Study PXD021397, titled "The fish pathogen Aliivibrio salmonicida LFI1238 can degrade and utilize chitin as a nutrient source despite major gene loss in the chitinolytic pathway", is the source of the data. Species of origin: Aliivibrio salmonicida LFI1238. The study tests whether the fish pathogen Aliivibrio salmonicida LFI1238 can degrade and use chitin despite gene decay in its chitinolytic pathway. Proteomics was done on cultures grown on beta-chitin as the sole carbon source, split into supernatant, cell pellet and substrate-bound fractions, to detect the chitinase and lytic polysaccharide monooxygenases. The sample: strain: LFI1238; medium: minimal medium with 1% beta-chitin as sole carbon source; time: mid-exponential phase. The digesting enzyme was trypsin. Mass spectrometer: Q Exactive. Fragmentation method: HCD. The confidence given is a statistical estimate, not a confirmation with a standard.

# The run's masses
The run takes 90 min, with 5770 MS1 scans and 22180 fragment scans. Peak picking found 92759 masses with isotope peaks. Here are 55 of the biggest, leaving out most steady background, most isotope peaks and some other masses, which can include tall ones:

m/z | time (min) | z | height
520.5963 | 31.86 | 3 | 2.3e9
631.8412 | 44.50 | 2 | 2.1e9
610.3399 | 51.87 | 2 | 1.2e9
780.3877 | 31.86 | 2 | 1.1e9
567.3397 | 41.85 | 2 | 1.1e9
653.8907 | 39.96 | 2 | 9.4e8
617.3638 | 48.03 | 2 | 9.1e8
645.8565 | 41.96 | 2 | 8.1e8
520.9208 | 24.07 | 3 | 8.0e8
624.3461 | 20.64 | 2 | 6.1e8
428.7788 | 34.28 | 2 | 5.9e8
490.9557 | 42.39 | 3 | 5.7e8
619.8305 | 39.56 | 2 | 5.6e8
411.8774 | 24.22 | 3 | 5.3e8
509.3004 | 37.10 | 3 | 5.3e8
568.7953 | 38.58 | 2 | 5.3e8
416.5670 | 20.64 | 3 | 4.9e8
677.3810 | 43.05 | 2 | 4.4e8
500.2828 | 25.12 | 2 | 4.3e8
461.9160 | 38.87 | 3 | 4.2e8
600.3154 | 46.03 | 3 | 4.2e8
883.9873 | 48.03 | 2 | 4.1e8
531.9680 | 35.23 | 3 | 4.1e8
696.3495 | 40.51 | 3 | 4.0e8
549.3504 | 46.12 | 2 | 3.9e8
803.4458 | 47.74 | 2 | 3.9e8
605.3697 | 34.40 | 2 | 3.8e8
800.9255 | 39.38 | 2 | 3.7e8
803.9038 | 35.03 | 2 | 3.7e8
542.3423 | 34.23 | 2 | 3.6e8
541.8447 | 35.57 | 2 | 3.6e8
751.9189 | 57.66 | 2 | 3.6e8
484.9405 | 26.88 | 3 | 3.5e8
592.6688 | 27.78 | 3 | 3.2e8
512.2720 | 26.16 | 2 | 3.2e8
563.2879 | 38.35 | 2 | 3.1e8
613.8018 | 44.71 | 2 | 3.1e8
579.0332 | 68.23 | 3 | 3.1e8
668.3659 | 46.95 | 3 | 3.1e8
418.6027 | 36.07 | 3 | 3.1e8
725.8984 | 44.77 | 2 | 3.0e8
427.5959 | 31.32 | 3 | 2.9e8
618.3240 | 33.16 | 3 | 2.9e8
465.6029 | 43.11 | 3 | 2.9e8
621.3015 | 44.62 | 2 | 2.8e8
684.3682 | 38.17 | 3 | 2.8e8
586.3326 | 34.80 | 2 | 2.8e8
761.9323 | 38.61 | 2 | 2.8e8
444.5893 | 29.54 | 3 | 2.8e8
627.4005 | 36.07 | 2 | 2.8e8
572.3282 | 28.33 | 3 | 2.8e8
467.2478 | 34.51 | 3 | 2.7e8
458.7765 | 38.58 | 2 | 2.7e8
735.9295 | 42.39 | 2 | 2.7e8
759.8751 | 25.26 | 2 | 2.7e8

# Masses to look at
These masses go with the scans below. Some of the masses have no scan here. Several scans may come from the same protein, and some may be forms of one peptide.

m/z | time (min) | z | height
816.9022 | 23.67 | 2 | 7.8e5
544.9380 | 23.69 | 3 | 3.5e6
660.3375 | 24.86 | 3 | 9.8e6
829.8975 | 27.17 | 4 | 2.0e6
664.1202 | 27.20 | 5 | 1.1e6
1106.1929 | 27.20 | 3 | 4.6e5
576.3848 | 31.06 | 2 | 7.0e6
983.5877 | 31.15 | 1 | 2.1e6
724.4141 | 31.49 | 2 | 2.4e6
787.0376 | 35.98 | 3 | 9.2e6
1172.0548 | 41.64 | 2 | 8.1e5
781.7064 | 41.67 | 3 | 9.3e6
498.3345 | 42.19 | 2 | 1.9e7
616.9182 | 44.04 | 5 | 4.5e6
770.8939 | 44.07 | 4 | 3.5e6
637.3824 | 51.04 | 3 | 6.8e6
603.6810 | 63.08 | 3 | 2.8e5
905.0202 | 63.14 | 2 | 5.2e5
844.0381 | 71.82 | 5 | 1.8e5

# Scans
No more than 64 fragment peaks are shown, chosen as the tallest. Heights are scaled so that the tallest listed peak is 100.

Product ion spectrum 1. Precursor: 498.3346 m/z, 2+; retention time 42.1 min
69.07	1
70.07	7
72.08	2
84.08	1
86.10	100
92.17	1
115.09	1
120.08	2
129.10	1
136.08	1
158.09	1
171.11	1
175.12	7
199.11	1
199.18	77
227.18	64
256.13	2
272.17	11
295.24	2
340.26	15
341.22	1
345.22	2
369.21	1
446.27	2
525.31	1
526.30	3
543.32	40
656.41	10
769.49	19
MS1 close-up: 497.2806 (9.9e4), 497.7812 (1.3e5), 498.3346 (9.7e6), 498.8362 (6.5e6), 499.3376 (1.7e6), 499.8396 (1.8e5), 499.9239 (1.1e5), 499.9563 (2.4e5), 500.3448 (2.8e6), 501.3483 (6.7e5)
Identified fragments:
| m/z | ion |
|---|---|
| 175.12 | y1 |
| 345.22 | y3 |
| 446.27 | y4 |
| 543.32 | y5 |
| 272.17 | y5++ |
| 656.41 | y6 |
| 769.49 | y7 |
| 227.18 | b2 |
| 340.26 | b3 |
| 158.09 | y1-NH3 |
| 525.31 | y5-H2O |
| 526.30 | y5-NH3 |
| 199.18 | a2 |
| 171.11 | int(GL) |
| 199.11 | int(PT) |
| 256.13 | int(PTG) |
| 369.21 | int(LPTG) |
| 70.07 | imm. P |
| 86.10 | imm. L/I |
Suggested sequence: LILLPTGLR - very strong

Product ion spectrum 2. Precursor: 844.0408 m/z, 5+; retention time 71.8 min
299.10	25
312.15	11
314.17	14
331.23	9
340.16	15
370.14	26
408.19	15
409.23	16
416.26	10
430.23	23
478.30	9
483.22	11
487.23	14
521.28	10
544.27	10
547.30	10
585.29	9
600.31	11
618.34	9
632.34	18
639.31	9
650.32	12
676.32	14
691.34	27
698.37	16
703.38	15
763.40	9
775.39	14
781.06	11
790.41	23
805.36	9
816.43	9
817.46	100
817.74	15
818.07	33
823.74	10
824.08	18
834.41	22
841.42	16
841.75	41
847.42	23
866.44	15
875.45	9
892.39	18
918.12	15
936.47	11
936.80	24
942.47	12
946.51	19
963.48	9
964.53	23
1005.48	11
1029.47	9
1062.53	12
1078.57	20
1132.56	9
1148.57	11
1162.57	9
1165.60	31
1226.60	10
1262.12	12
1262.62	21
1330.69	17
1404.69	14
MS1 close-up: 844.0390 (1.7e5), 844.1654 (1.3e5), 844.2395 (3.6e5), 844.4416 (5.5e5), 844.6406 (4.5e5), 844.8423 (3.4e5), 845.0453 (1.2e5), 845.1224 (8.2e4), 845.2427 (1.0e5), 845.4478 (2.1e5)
Identified fragments:
| m/z | ion |
|---|---|
| 331.23 | y3 |
| 478.30 | y4 |
| 817.46 | y7 |
| 409.23 | y7++ |
| 964.53 | y8 |
| 1078.57 | y9 |
| 1165.60 | y10 |
| 781.06 | b20+++ |
| 823.74 | b21+++ |
| 847.42 | b22+++ |
| 942.47 | b25+++ |
| 703.38 | y6-NH3 |
| 1148.57 | y10-NH3 |
| 483.22 | b4-H2O |
| 1062.53 | b18-NH3++ |
| 1162.57 | b20-NH3++ |
| 1226.60 | b21-NH3++ |
| 1262.12 | b22-NH3++ |
| 1404.69 | b25-NH3++ |
| 340.16 | int(PNQ) |
| 487.23 | int(FPNQ) |
| 600.31 | int(PNQFI) |
| 824.08 | b21+++ isotope |
| 1262.62 | b22-NH3++ isotope |
Suggested sequence: QKEDLPLVHWSVQDSLHQAEQAIDGLLSNFPNQFIAK - strong

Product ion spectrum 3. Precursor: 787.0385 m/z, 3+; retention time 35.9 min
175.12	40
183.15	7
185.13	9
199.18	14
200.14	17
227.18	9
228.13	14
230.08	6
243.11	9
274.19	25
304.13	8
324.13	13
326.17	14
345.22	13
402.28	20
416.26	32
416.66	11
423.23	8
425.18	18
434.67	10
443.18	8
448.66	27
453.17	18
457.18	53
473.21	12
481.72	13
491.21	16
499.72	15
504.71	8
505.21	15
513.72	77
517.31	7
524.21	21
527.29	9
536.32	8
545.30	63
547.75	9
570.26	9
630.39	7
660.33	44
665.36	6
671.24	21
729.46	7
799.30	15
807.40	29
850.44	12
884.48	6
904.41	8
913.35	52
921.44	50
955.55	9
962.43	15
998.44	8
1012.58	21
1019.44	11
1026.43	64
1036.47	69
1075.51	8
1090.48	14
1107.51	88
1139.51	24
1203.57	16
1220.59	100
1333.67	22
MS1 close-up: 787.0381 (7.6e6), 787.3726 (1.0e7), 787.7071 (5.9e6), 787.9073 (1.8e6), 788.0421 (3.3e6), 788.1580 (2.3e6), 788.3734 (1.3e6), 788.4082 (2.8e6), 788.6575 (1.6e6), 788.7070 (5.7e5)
Identified fragments:
| m/z | ion |
|---|---|
| 175.12 | y1 |
| 274.19 | y2 |
| 345.22 | y3 |
| 416.26 | y4 |
| 545.30 | y5 |
| 660.33 | y6 |
| 807.40 | y7 |
| 921.44 | y8 |
| 1036.47 | y9 |
| 1107.51 | y10 |
| 1220.59 | y11 |
| 1333.67 | y12 |
| 324.13 | b3 |
| 453.17 | b4 |
| 524.21 | b5 |
| 671.24 | b6 |
| 799.30 | b7 |
| 913.35 | b8 |
| 457.18 | b8++ |
| 1026.43 | b9 |
| 513.72 | b9++ |
| 1139.51 | b10 |
| 570.26 | b10++ |
| 527.29 | y5-H2O |
| 904.41 | y8-NH3 |
| 1019.44 | y9-NH3 |
| 1090.48 | y10-NH3 |
| 1203.57 | y11-NH3 |
| 448.66 | b8-NH3++ |
| 962.43 | b9-CH4SO |
| 504.71 | b9-H2O++ |
| 505.21 | b9-NH3++ |
| 1075.51 | b10-CH4SO |
| 425.18 | a4 |
| 998.44 | a9 |
| 185.13 | int(LA) |
| 199.18 | int(LI-CO) |
| 200.14 | int(NL-CO) |
| 227.18 | int(LI) |
| 228.13 | int(NL) |
| 230.08 | int(DN) |
| 243.11 | int(QN) |
Suggested sequence: ADHEAM(ox)QNLILADNFDEAAVR - very strong
Another precursor seems to contribute: ATLHIEGQAPIDM(ox)PVM(ox)EGTIGPEVIDVRK (4+, m/z 787.91): y3 402.28, b4 423.23, y4 517.31, b5 536.32, y5 630.39, b6 665.36, y6 729.46, b8 850.44, y8 955.55, y9 1012.58

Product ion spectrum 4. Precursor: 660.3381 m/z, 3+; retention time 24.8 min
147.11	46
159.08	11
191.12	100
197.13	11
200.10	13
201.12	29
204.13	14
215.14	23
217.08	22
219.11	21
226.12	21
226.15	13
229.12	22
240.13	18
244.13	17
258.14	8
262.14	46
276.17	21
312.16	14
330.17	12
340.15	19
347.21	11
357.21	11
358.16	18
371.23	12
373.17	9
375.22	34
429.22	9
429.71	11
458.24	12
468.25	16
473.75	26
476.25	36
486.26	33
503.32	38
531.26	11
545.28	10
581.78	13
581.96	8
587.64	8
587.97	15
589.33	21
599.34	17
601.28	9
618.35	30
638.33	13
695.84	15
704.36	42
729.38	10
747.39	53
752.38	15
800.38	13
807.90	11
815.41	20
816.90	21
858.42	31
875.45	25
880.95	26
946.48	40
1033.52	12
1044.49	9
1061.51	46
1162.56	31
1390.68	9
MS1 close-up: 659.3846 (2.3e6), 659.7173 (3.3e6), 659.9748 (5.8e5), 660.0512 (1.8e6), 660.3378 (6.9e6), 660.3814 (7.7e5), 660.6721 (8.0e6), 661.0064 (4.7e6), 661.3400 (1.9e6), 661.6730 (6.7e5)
Identified fragments:
| m/z | ion |
|---|---|
| 147.11 | y1 |
| 262.14 | y2 |
| 375.22 | y3 |
| 503.32 | y4 |
| 618.35 | y5 |
| 747.39 | y6 |
| 875.45 | y7 |
| 946.48 | y8 |
| 473.75 | y8++ |
| 1061.51 | y9 |
| 531.26 | y9++ |
| 1162.56 | y10 |
| 581.78 | y10++ |
| 638.33 | y11++ |
| 1390.68 | y12 |
| 695.84 | y12++ |
| 752.38 | y13++ |
| 816.90 | y14++ |
| 880.95 | y15++ |
| 587.64 | y15+++ |
| 219.11 | b2 |
| 347.21 | b3 |
| 476.25 | b4 |
| 589.33 | b5 |
| 704.36 | b6 |
| 1033.52 | b9 |
| 244.13 | y2-H2O |
| 357.21 | y3-H2O |
| 729.38 | y6-H2O |
| 858.42 | y7-NH3 |
| 429.22 | y7-H2O++ |
| 429.71 | y7-NH3++ |
| 1044.49 | y9-NH3 |
| 807.90 | y14-H2O++ |
| 458.24 | b4-H2O |
| 191.12 | a2 |
| 197.13 | int(LT-H2O) |
| 200.10 | int(AQ) |
| 201.12 | int(LD-CO) |
| 215.14 | int(LT) |
| 217.08 | int(TD) |
| 229.12 | int(LD) |
| 240.13 | int(KE-H2O) |
| 258.14 | int(KE) |
| 276.17 | int(FK) |
| 312.16 | int(DLT-H2O) |
| 330.17 | int(DLT) |
| 340.15 | int(ELD-H2O) |
| 358.16 | int(ELD) |
| 371.23 | int(KEL) |
| 373.17 | int(EDK) |
| 486.26 | int(KELD) |
| 587.97 | y15+++ isotope |
Suggested sequence: AFKELDLTDAQEDKLDK - very strong

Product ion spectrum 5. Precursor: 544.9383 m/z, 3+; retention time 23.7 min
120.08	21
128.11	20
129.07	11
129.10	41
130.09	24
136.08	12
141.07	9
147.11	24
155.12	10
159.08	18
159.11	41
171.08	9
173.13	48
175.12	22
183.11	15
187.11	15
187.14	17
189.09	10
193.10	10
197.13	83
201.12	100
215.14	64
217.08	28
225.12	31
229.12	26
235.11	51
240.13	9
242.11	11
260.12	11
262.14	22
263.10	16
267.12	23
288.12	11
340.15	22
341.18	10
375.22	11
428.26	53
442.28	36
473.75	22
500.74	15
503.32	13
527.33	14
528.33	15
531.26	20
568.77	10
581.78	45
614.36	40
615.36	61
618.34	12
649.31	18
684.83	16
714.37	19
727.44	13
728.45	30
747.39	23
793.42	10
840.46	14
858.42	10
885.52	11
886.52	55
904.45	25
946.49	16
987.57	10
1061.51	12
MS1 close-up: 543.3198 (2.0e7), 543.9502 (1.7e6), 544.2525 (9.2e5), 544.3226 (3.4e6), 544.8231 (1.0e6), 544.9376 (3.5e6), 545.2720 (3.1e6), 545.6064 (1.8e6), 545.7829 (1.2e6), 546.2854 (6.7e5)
Relative to scan 4, this peptide measures about 346.20 Da lighter. The peaks in common include scan 4's y4, y5, y6, y8, y8++, y9, y9++ and y10++.
Identified fragments:
| m/z | ion |
|---|---|
| 147.11 | y1 |
| 262.14 | y2 |
| 375.22 | y3 |
| 503.32 | y4 |
| 618.34 | y5 |
| 747.39 | y6 |
| 946.49 | y8 |
| 473.75 | y8++ |
| 1061.51 | y9 |
| 531.26 | y9++ |
| 581.78 | y10++ |
| 129.10 | y1-H2O |
| 130.09 | y1-NH3 |
| 858.42 | y7-NH3 |
| 225.12 | b2-H2O |
| 340.15 | b3-H2O |
| 215.14 | a2 |
| 288.12 | int(TDA) |
Suggested sequence: ELDLTDAQEDKLDK - very strong

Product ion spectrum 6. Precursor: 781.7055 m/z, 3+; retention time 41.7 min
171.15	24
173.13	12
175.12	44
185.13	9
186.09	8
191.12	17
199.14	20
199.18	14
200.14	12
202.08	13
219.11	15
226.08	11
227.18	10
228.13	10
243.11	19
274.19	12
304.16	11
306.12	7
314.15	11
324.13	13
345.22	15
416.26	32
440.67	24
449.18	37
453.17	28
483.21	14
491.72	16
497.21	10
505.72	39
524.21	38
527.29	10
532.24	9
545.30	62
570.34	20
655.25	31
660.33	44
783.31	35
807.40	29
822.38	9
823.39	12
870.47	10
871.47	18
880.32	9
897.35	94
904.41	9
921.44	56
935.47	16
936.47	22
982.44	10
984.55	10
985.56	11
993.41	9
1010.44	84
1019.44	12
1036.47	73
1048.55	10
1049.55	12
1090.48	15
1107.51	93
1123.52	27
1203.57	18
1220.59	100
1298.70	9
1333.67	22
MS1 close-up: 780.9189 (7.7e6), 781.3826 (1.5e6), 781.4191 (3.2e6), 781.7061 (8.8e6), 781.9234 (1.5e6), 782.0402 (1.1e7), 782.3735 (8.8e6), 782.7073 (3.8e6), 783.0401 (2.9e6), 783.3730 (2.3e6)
Against scan 3, this peptide measures about 16.00 Da lighter. The peaks in common include scan 3's y5, y6, y7, y8, y9, y10, y11 and y12. Moved by the same mass, divided by the ion's charge: that scan's b6 to 655.25, b7 to 783.31, b8 to 897.35, b8++ to 449.18, b9 to 1010.44.
Identified fragments:
| m/z | ion |
|---|---|
| 175.12 | y1 |
| 274.19 | y2 |
| 345.22 | y3 |
| 416.26 | y4 |
| 545.30 | y5 |
| 660.33 | y6 |
| 807.40 | y7 |
| 921.44 | y8 |
| 1036.47 | y9 |
| 1107.51 | y10 |
| 1220.59 | y11 |
| 1333.67 | y12 |
| 324.13 | b3 |
| 453.17 | b4 |
| 524.21 | b5 |
| 655.25 | b6 |
| 783.31 | b7 |
| 897.35 | b8 |
| 449.18 | b8++ |
| 1010.44 | b9 |
| 505.72 | b9++ |
| 1123.52 | b10 |
| 527.29 | y5-H2O |
| 904.41 | y8-NH3 |
| 1019.44 | y9-NH3 |
| 1090.48 | y10-NH3 |
| 1203.57 | y11-NH3 |
| 306.12 | b3-H2O |
| 880.32 | b8-NH3 |
| 440.67 | b8-NH3++ |
| 993.41 | b9-NH3 |
| 497.21 | b9-NH3++ |
| 982.44 | a9 |
| 185.13 | int(LA) |
| 199.18 | int(LI-CO) |
| 200.14 | int(NL-CO) |
| 227.18 | int(LI) |
| 228.13 | int(NL) |
| 243.11 | int(QN) |
Suggested sequence: ADHEAMQNLILADNFDEAAVR - very strong

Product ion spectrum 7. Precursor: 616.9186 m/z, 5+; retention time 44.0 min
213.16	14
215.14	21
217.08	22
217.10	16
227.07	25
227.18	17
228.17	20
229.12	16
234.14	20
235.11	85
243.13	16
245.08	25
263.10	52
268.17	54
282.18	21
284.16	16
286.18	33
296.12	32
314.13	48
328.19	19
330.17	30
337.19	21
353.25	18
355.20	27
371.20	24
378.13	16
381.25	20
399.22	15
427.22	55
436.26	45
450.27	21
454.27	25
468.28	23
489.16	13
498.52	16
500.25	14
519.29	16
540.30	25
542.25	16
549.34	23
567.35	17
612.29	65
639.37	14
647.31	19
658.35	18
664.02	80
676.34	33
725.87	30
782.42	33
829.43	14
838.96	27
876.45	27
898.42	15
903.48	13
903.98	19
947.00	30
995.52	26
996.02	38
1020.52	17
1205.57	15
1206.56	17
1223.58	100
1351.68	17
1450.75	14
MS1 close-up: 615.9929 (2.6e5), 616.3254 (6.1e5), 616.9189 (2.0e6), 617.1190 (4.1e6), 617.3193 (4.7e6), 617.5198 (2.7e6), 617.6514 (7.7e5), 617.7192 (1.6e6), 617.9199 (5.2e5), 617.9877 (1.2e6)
Identified fragments:
| m/z | ion |
|---|---|
| 234.14 | y2 |
| 371.20 | y3 |
| 500.25 | y4 |
| 647.31 | y5 |
| 898.42 | y7 |
| 1223.58 | y10 |
| 612.29 | y10++ |
| 1351.68 | y11 |
| 676.34 | y11++ |
| 1450.75 | y12 |
| 725.87 | y12++ |
| 782.42 | y13++ |
| 838.96 | y14++ |
| 903.48 | y15++ |
| 947.00 | y16++ |
| 995.52 | y17++ |
| 664.02 | y17+++ |
| 286.18 | b3 |
| 829.43 | b8 |
| 1205.57 | y10-H2O |
| 1206.56 | y10-NH3 |
| 268.17 | b3-H2O |
| 381.25 | b4-H2O |
| 468.28 | b5-H2O |
| 567.35 | b6-H2O |
| 213.16 | int(IV) |
| 215.14 | int(TI) |
| 217.08 | int(SE) |
| 227.07 | int(ED-H2O) |
| 227.18 | int(LI) |
| 228.17 | int(VK) |
| 229.12 | int(VE) |
| 235.11 | int(DF-CO) |
| 243.13 | int(EL) |
| 245.08 | int(ED) |
| 263.10 | int(DF) |
| 296.12 | int(PSE-H2O) |
| 314.13 | int(PSE) |
| 330.17 | int(SEL) |
| 337.19 | int(KPE-H2O) |
| 355.20 | int(KPE) |
| 378.13 | int(DFD) |
| 427.22 | int(PSEL) |
| 454.27 | int(VKPE) |
| 540.30 | int(PSELI) |
| 639.37 | int(PSELIV) |
| 903.98 | y15++ isotope |
| 996.02 | y17++ isotope |
Suggested sequence: LATISVEDFDPSELIVKPEVNHFEHSK - very strong

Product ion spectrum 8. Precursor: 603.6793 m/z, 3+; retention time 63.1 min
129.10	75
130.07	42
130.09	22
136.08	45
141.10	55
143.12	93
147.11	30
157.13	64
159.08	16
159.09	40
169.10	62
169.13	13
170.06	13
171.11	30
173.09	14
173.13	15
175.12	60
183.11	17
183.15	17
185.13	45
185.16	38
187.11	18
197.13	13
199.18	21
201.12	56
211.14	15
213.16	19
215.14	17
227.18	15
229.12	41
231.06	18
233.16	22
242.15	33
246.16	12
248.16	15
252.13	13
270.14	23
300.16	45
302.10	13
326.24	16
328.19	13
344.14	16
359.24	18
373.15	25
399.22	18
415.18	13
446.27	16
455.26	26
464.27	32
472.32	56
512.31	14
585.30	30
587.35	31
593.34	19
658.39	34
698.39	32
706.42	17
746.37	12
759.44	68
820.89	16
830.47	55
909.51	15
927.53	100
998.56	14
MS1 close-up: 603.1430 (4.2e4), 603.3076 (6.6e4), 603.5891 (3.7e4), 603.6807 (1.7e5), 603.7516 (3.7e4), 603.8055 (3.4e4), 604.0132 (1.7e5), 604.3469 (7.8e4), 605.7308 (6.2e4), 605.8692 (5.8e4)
Identified fragments:
| m/z | ion |
|---|---|
| 175.12 | y1 |
| 246.16 | y2 |
| 359.24 | y3 |
| 472.32 | y4 |
| 587.35 | y5 |
| 658.39 | y6 |
| 759.44 | y7 |
| 830.47 | y8 |
| 927.53 | y9 |
| 464.27 | y9++ |
| 998.56 | y10 |
| 373.15 | b3 |
| 585.30 | b5 |
| 698.39 | b6 |
| 909.51 | y9-H2O |
| 455.26 | y9-H2O++ |
| 252.13 | int(PAT-H2O) |
| 270.14 | int(PAT) |
| 300.16 | int(ADI) |
| 326.24 | int(IVL) |
| 328.19 | int(DIV) |
| 399.22 | int(ADIV) |
| 159.09 | imm. W |
Suggested sequence: WADIVLLAPATADLIAR - very strong

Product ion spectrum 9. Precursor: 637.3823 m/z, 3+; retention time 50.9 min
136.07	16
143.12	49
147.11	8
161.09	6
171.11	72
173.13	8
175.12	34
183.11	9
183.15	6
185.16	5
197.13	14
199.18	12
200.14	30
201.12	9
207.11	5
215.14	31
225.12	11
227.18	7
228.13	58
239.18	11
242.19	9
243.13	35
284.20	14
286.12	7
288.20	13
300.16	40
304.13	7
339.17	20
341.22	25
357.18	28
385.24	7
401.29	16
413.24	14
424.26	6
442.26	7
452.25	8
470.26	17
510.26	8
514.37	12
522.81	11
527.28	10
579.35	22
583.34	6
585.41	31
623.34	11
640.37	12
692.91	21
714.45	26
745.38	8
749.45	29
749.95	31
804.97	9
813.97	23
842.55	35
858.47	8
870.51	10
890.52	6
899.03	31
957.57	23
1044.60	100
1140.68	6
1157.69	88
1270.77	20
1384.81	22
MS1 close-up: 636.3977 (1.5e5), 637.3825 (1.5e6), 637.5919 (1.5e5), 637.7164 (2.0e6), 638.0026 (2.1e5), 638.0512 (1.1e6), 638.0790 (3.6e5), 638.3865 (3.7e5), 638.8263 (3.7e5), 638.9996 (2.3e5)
Identified fragments:
| m/z | ion |
|---|---|
| 175.12 | y1 |
| 288.20 | y2 |
| 401.29 | y3 |
| 514.37 | y4 |
| 585.41 | y5 |
| 714.45 | y6 |
| 842.55 | y7 |
| 957.57 | y8 |
| 1044.60 | y9 |
| 522.81 | y9++ |
| 1157.69 | y10 |
| 579.35 | y10++ |
| 1270.77 | y11 |
| 1384.81 | y12 |
| 692.91 | y12++ |
| 749.45 | y13++ |
| 813.97 | y14++ |
| 870.51 | y15++ |
| 899.03 | y16++ |
| 171.11 | b2 |
| 284.20 | b3 |
| 413.24 | b4 |
| 640.37 | b6 |
| 804.97 | y14-H2O++ |
| 890.52 | y16-NH3++ |
| 623.34 | b6-NH3 |
| 143.12 | a2 |
| 385.24 | a4 |
| 173.13 | int(IS-CO) |
| 183.11 | int(IS-H2O) |
| 199.18 | int(II-CO) |
| 200.14 | int(LN-CO) |
| 201.12 | int(IS) |
| 215.14 | int(LE-CO) |
| 225.12 | int(LE-H2O) |
| 227.18 | int(II) |
| 228.13 | int(LN) |
| 243.13 | int(LE) |
| 300.16 | int(GLE) |
| 339.17 | int(ELN-H2O) |
| 341.22 | int(LNI) |
| 357.18 | int(ELN) |
| 442.26 | int(KEAL) |
| 470.26 | int(LELN) |
| 749.95 | y13++ isotope |
Suggested sequence: IGLELNIISDKEALLLR - very strong

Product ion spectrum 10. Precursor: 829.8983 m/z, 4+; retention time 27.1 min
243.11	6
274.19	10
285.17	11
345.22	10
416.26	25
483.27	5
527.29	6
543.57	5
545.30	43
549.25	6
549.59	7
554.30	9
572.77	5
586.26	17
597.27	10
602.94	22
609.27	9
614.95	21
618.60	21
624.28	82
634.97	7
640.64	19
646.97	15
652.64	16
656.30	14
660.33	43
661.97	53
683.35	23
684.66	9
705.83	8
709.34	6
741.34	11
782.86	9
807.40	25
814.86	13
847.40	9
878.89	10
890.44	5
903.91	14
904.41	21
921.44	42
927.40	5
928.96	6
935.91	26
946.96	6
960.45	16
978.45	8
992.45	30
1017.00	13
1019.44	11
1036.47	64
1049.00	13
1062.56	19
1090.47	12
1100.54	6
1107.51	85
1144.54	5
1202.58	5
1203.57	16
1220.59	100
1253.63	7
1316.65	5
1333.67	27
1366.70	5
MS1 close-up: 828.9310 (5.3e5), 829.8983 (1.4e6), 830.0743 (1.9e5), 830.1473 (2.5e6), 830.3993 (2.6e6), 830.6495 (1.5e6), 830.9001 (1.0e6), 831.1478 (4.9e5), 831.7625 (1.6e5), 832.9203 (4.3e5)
Against scan 3, this peptide measures about 957.47 Da heavier. Recurring here: that scan's y5, y6, y7, y8, y9, y10, y11 and y12. Shifted by that mass, divided by the ion's charge: scan 3's b8++ to 935.91 (b16++ here), b9++ to 992.45 (b17++ here), b10++ to 1049.00 (b18++ here).
Identified fragments:
| m/z | ion |
|---|---|
| 274.19 | y2 |
| 345.22 | y3 |
| 416.26 | y4 |
| 545.30 | y5 |
| 660.33 | y6 |
| 807.40 | y7 |
| 921.44 | y8 |
| 1036.47 | y9 |
| 1107.51 | y10 |
| 1220.59 | y11 |
| 1333.67 | y12 |
| 285.17 | b2 |
| 483.27 | b4 |
| 554.30 | b5 |
| 683.35 | b6 |
| 1144.54 | b10 |
| 572.77 | b10++ |
| 705.83 | b12++ |
| 741.34 | b13++ |
| 814.86 | b14++ |
| 543.57 | b14+++ |
| 878.89 | b15++ |
| 586.26 | b15+++ |
| 935.91 | b16++ |
| 624.28 | b16+++ |
| 992.45 | b17++ |
| 661.97 | b17+++ |
| 1049.00 | b18++ |
| 527.29 | y5-H2O |
| 904.41 | y8-NH3 |
| 1019.44 | y9-NH3 |
| 1202.58 | y11-H2O |
| 1203.57 | y11-NH3 |
| 1316.65 | y12-NH3 |
| 927.40 | b16-NH3++ |
| 243.11 | int(QN) |
Suggested sequence: RQPTAEM(ox)KADHEAM(ox)QNLILADNFDEAAVR - very strong

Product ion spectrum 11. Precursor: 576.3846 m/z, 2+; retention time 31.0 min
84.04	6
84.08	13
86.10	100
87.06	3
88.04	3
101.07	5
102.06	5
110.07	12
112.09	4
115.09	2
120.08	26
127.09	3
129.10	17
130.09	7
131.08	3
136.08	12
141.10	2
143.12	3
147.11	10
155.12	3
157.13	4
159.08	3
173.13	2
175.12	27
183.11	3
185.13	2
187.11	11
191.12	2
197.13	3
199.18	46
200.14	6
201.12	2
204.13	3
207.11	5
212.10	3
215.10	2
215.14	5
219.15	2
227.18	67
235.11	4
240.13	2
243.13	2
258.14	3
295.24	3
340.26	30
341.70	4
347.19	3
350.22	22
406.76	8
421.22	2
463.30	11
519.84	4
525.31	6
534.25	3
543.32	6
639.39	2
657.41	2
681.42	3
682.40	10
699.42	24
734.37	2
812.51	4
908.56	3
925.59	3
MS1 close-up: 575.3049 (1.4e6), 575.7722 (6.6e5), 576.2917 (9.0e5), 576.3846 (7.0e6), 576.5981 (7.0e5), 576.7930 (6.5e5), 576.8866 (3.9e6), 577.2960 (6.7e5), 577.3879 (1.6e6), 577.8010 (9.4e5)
Compared with scan 1, the neutral mass is about 156.10 Da heavier. Shared peaks include that scan's b2, b3 and y1. Moved by the same mass, divided by the ion's charge: scan 1's y5 to 699.42 (y6 here), y5++ to 350.22 (y6++ here), y6 to 812.51 (y7 here), y7 to 925.59 (y8 here).
Identified fragments:
| m/z | ion |
|---|---|
| 175.12 | y1 |
| 699.42 | y6 |
| 350.22 | y6++ |
| 812.51 | y7 |
| 406.76 | y7++ |
| 925.59 | y8 |
| 463.30 | y8++ |
| 519.84 | y9++ |
| 227.18 | b2 |
| 340.26 | b3 |
| 681.42 | y6-H2O |
| 682.40 | y6-NH3 |
| 341.70 | y6-NH3++ |
| 908.56 | y8-NH3 |
| 199.18 | a2 |
| 131.08 | int(TG-CO) |
| 159.08 | int(TG) |
| 525.31 | int(PTGLR) |
| 86.10 | imm. L/I |
| 112.09 | imm. R-NH3 |
Suggested sequence: LILLPTGLRR - very strong

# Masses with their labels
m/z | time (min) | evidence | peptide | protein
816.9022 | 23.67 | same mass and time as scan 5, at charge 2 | ELDLTDAQEDKLDK | Periplasmic protein CpxP (B6EN62)
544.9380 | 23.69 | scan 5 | ELDLTDAQEDKLDK | Periplasmic protein CpxP (B6EN62)
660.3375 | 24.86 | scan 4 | AFKELDLTDAQEDKLDK | Periplasmic protein CpxP (B6EN62)
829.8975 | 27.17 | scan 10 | RQPTAEM(ox)KADHEAM(ox)QNLILADNFDEAAVR | Periplasmic protein CpxP (B6EN62)
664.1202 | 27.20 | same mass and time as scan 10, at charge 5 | RQPTAEM(ox)KADHEAM(ox)QNLILADNFDEAAVR | Periplasmic protein CpxP (B6EN62)
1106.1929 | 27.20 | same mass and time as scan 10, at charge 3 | RQPTAEM(ox)KADHEAM(ox)QNLILADNFDEAAVR | Periplasmic protein CpxP (B6EN62)
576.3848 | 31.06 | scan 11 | LILLPTGLRR | fadE
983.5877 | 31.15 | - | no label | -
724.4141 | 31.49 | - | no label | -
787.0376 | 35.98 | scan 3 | ADHEAM(ox)QNLILADNFDEAAVR | Periplasmic protein CpxP (B6EN62)
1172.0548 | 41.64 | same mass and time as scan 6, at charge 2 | ADHEAMQNLILADNFDEAAVR | Periplasmic protein CpxP (B6EN62)
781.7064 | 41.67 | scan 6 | ADHEAMQNLILADNFDEAAVR | Periplasmic protein CpxP (B6EN62)
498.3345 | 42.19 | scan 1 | LILLPTGLR | fadE
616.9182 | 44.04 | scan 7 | LATISVEDFDPSELIVKPEVNHFEHSK | fadE
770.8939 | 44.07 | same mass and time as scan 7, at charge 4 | LATISVEDFDPSELIVKPEVNHFEHSK | fadE
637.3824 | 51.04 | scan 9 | IGLELNIISDKEALLLR | fadE
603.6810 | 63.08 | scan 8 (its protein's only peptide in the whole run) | WADIVLLAPATADLIAR | coaBC (rests on one peptide)
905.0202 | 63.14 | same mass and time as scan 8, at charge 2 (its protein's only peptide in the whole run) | WADIVLLAPATADLIAR | coaBC (rests on one peptide)
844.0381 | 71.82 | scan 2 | QKEDLPLVHWSVQDSLHQAEQAIDGLLSNFPNQFIAK | fadE

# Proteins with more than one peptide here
- Scans 1, 2, 7, 9 and 11: 5 peptides of Acyl-coenzyme A dehydrogenase (fadE, B6EJU8). These scans cover residues 637-673, 677-686, 764-780 and 787-813 of its 815 residues.
- Scans 3, 4, 5, 6 and 10: 4 peptides of Periplasmic protein CpxP (VSAL_I2796, B6EN62). These scans cover residues 58-74 and 91-119 of its 168 residues.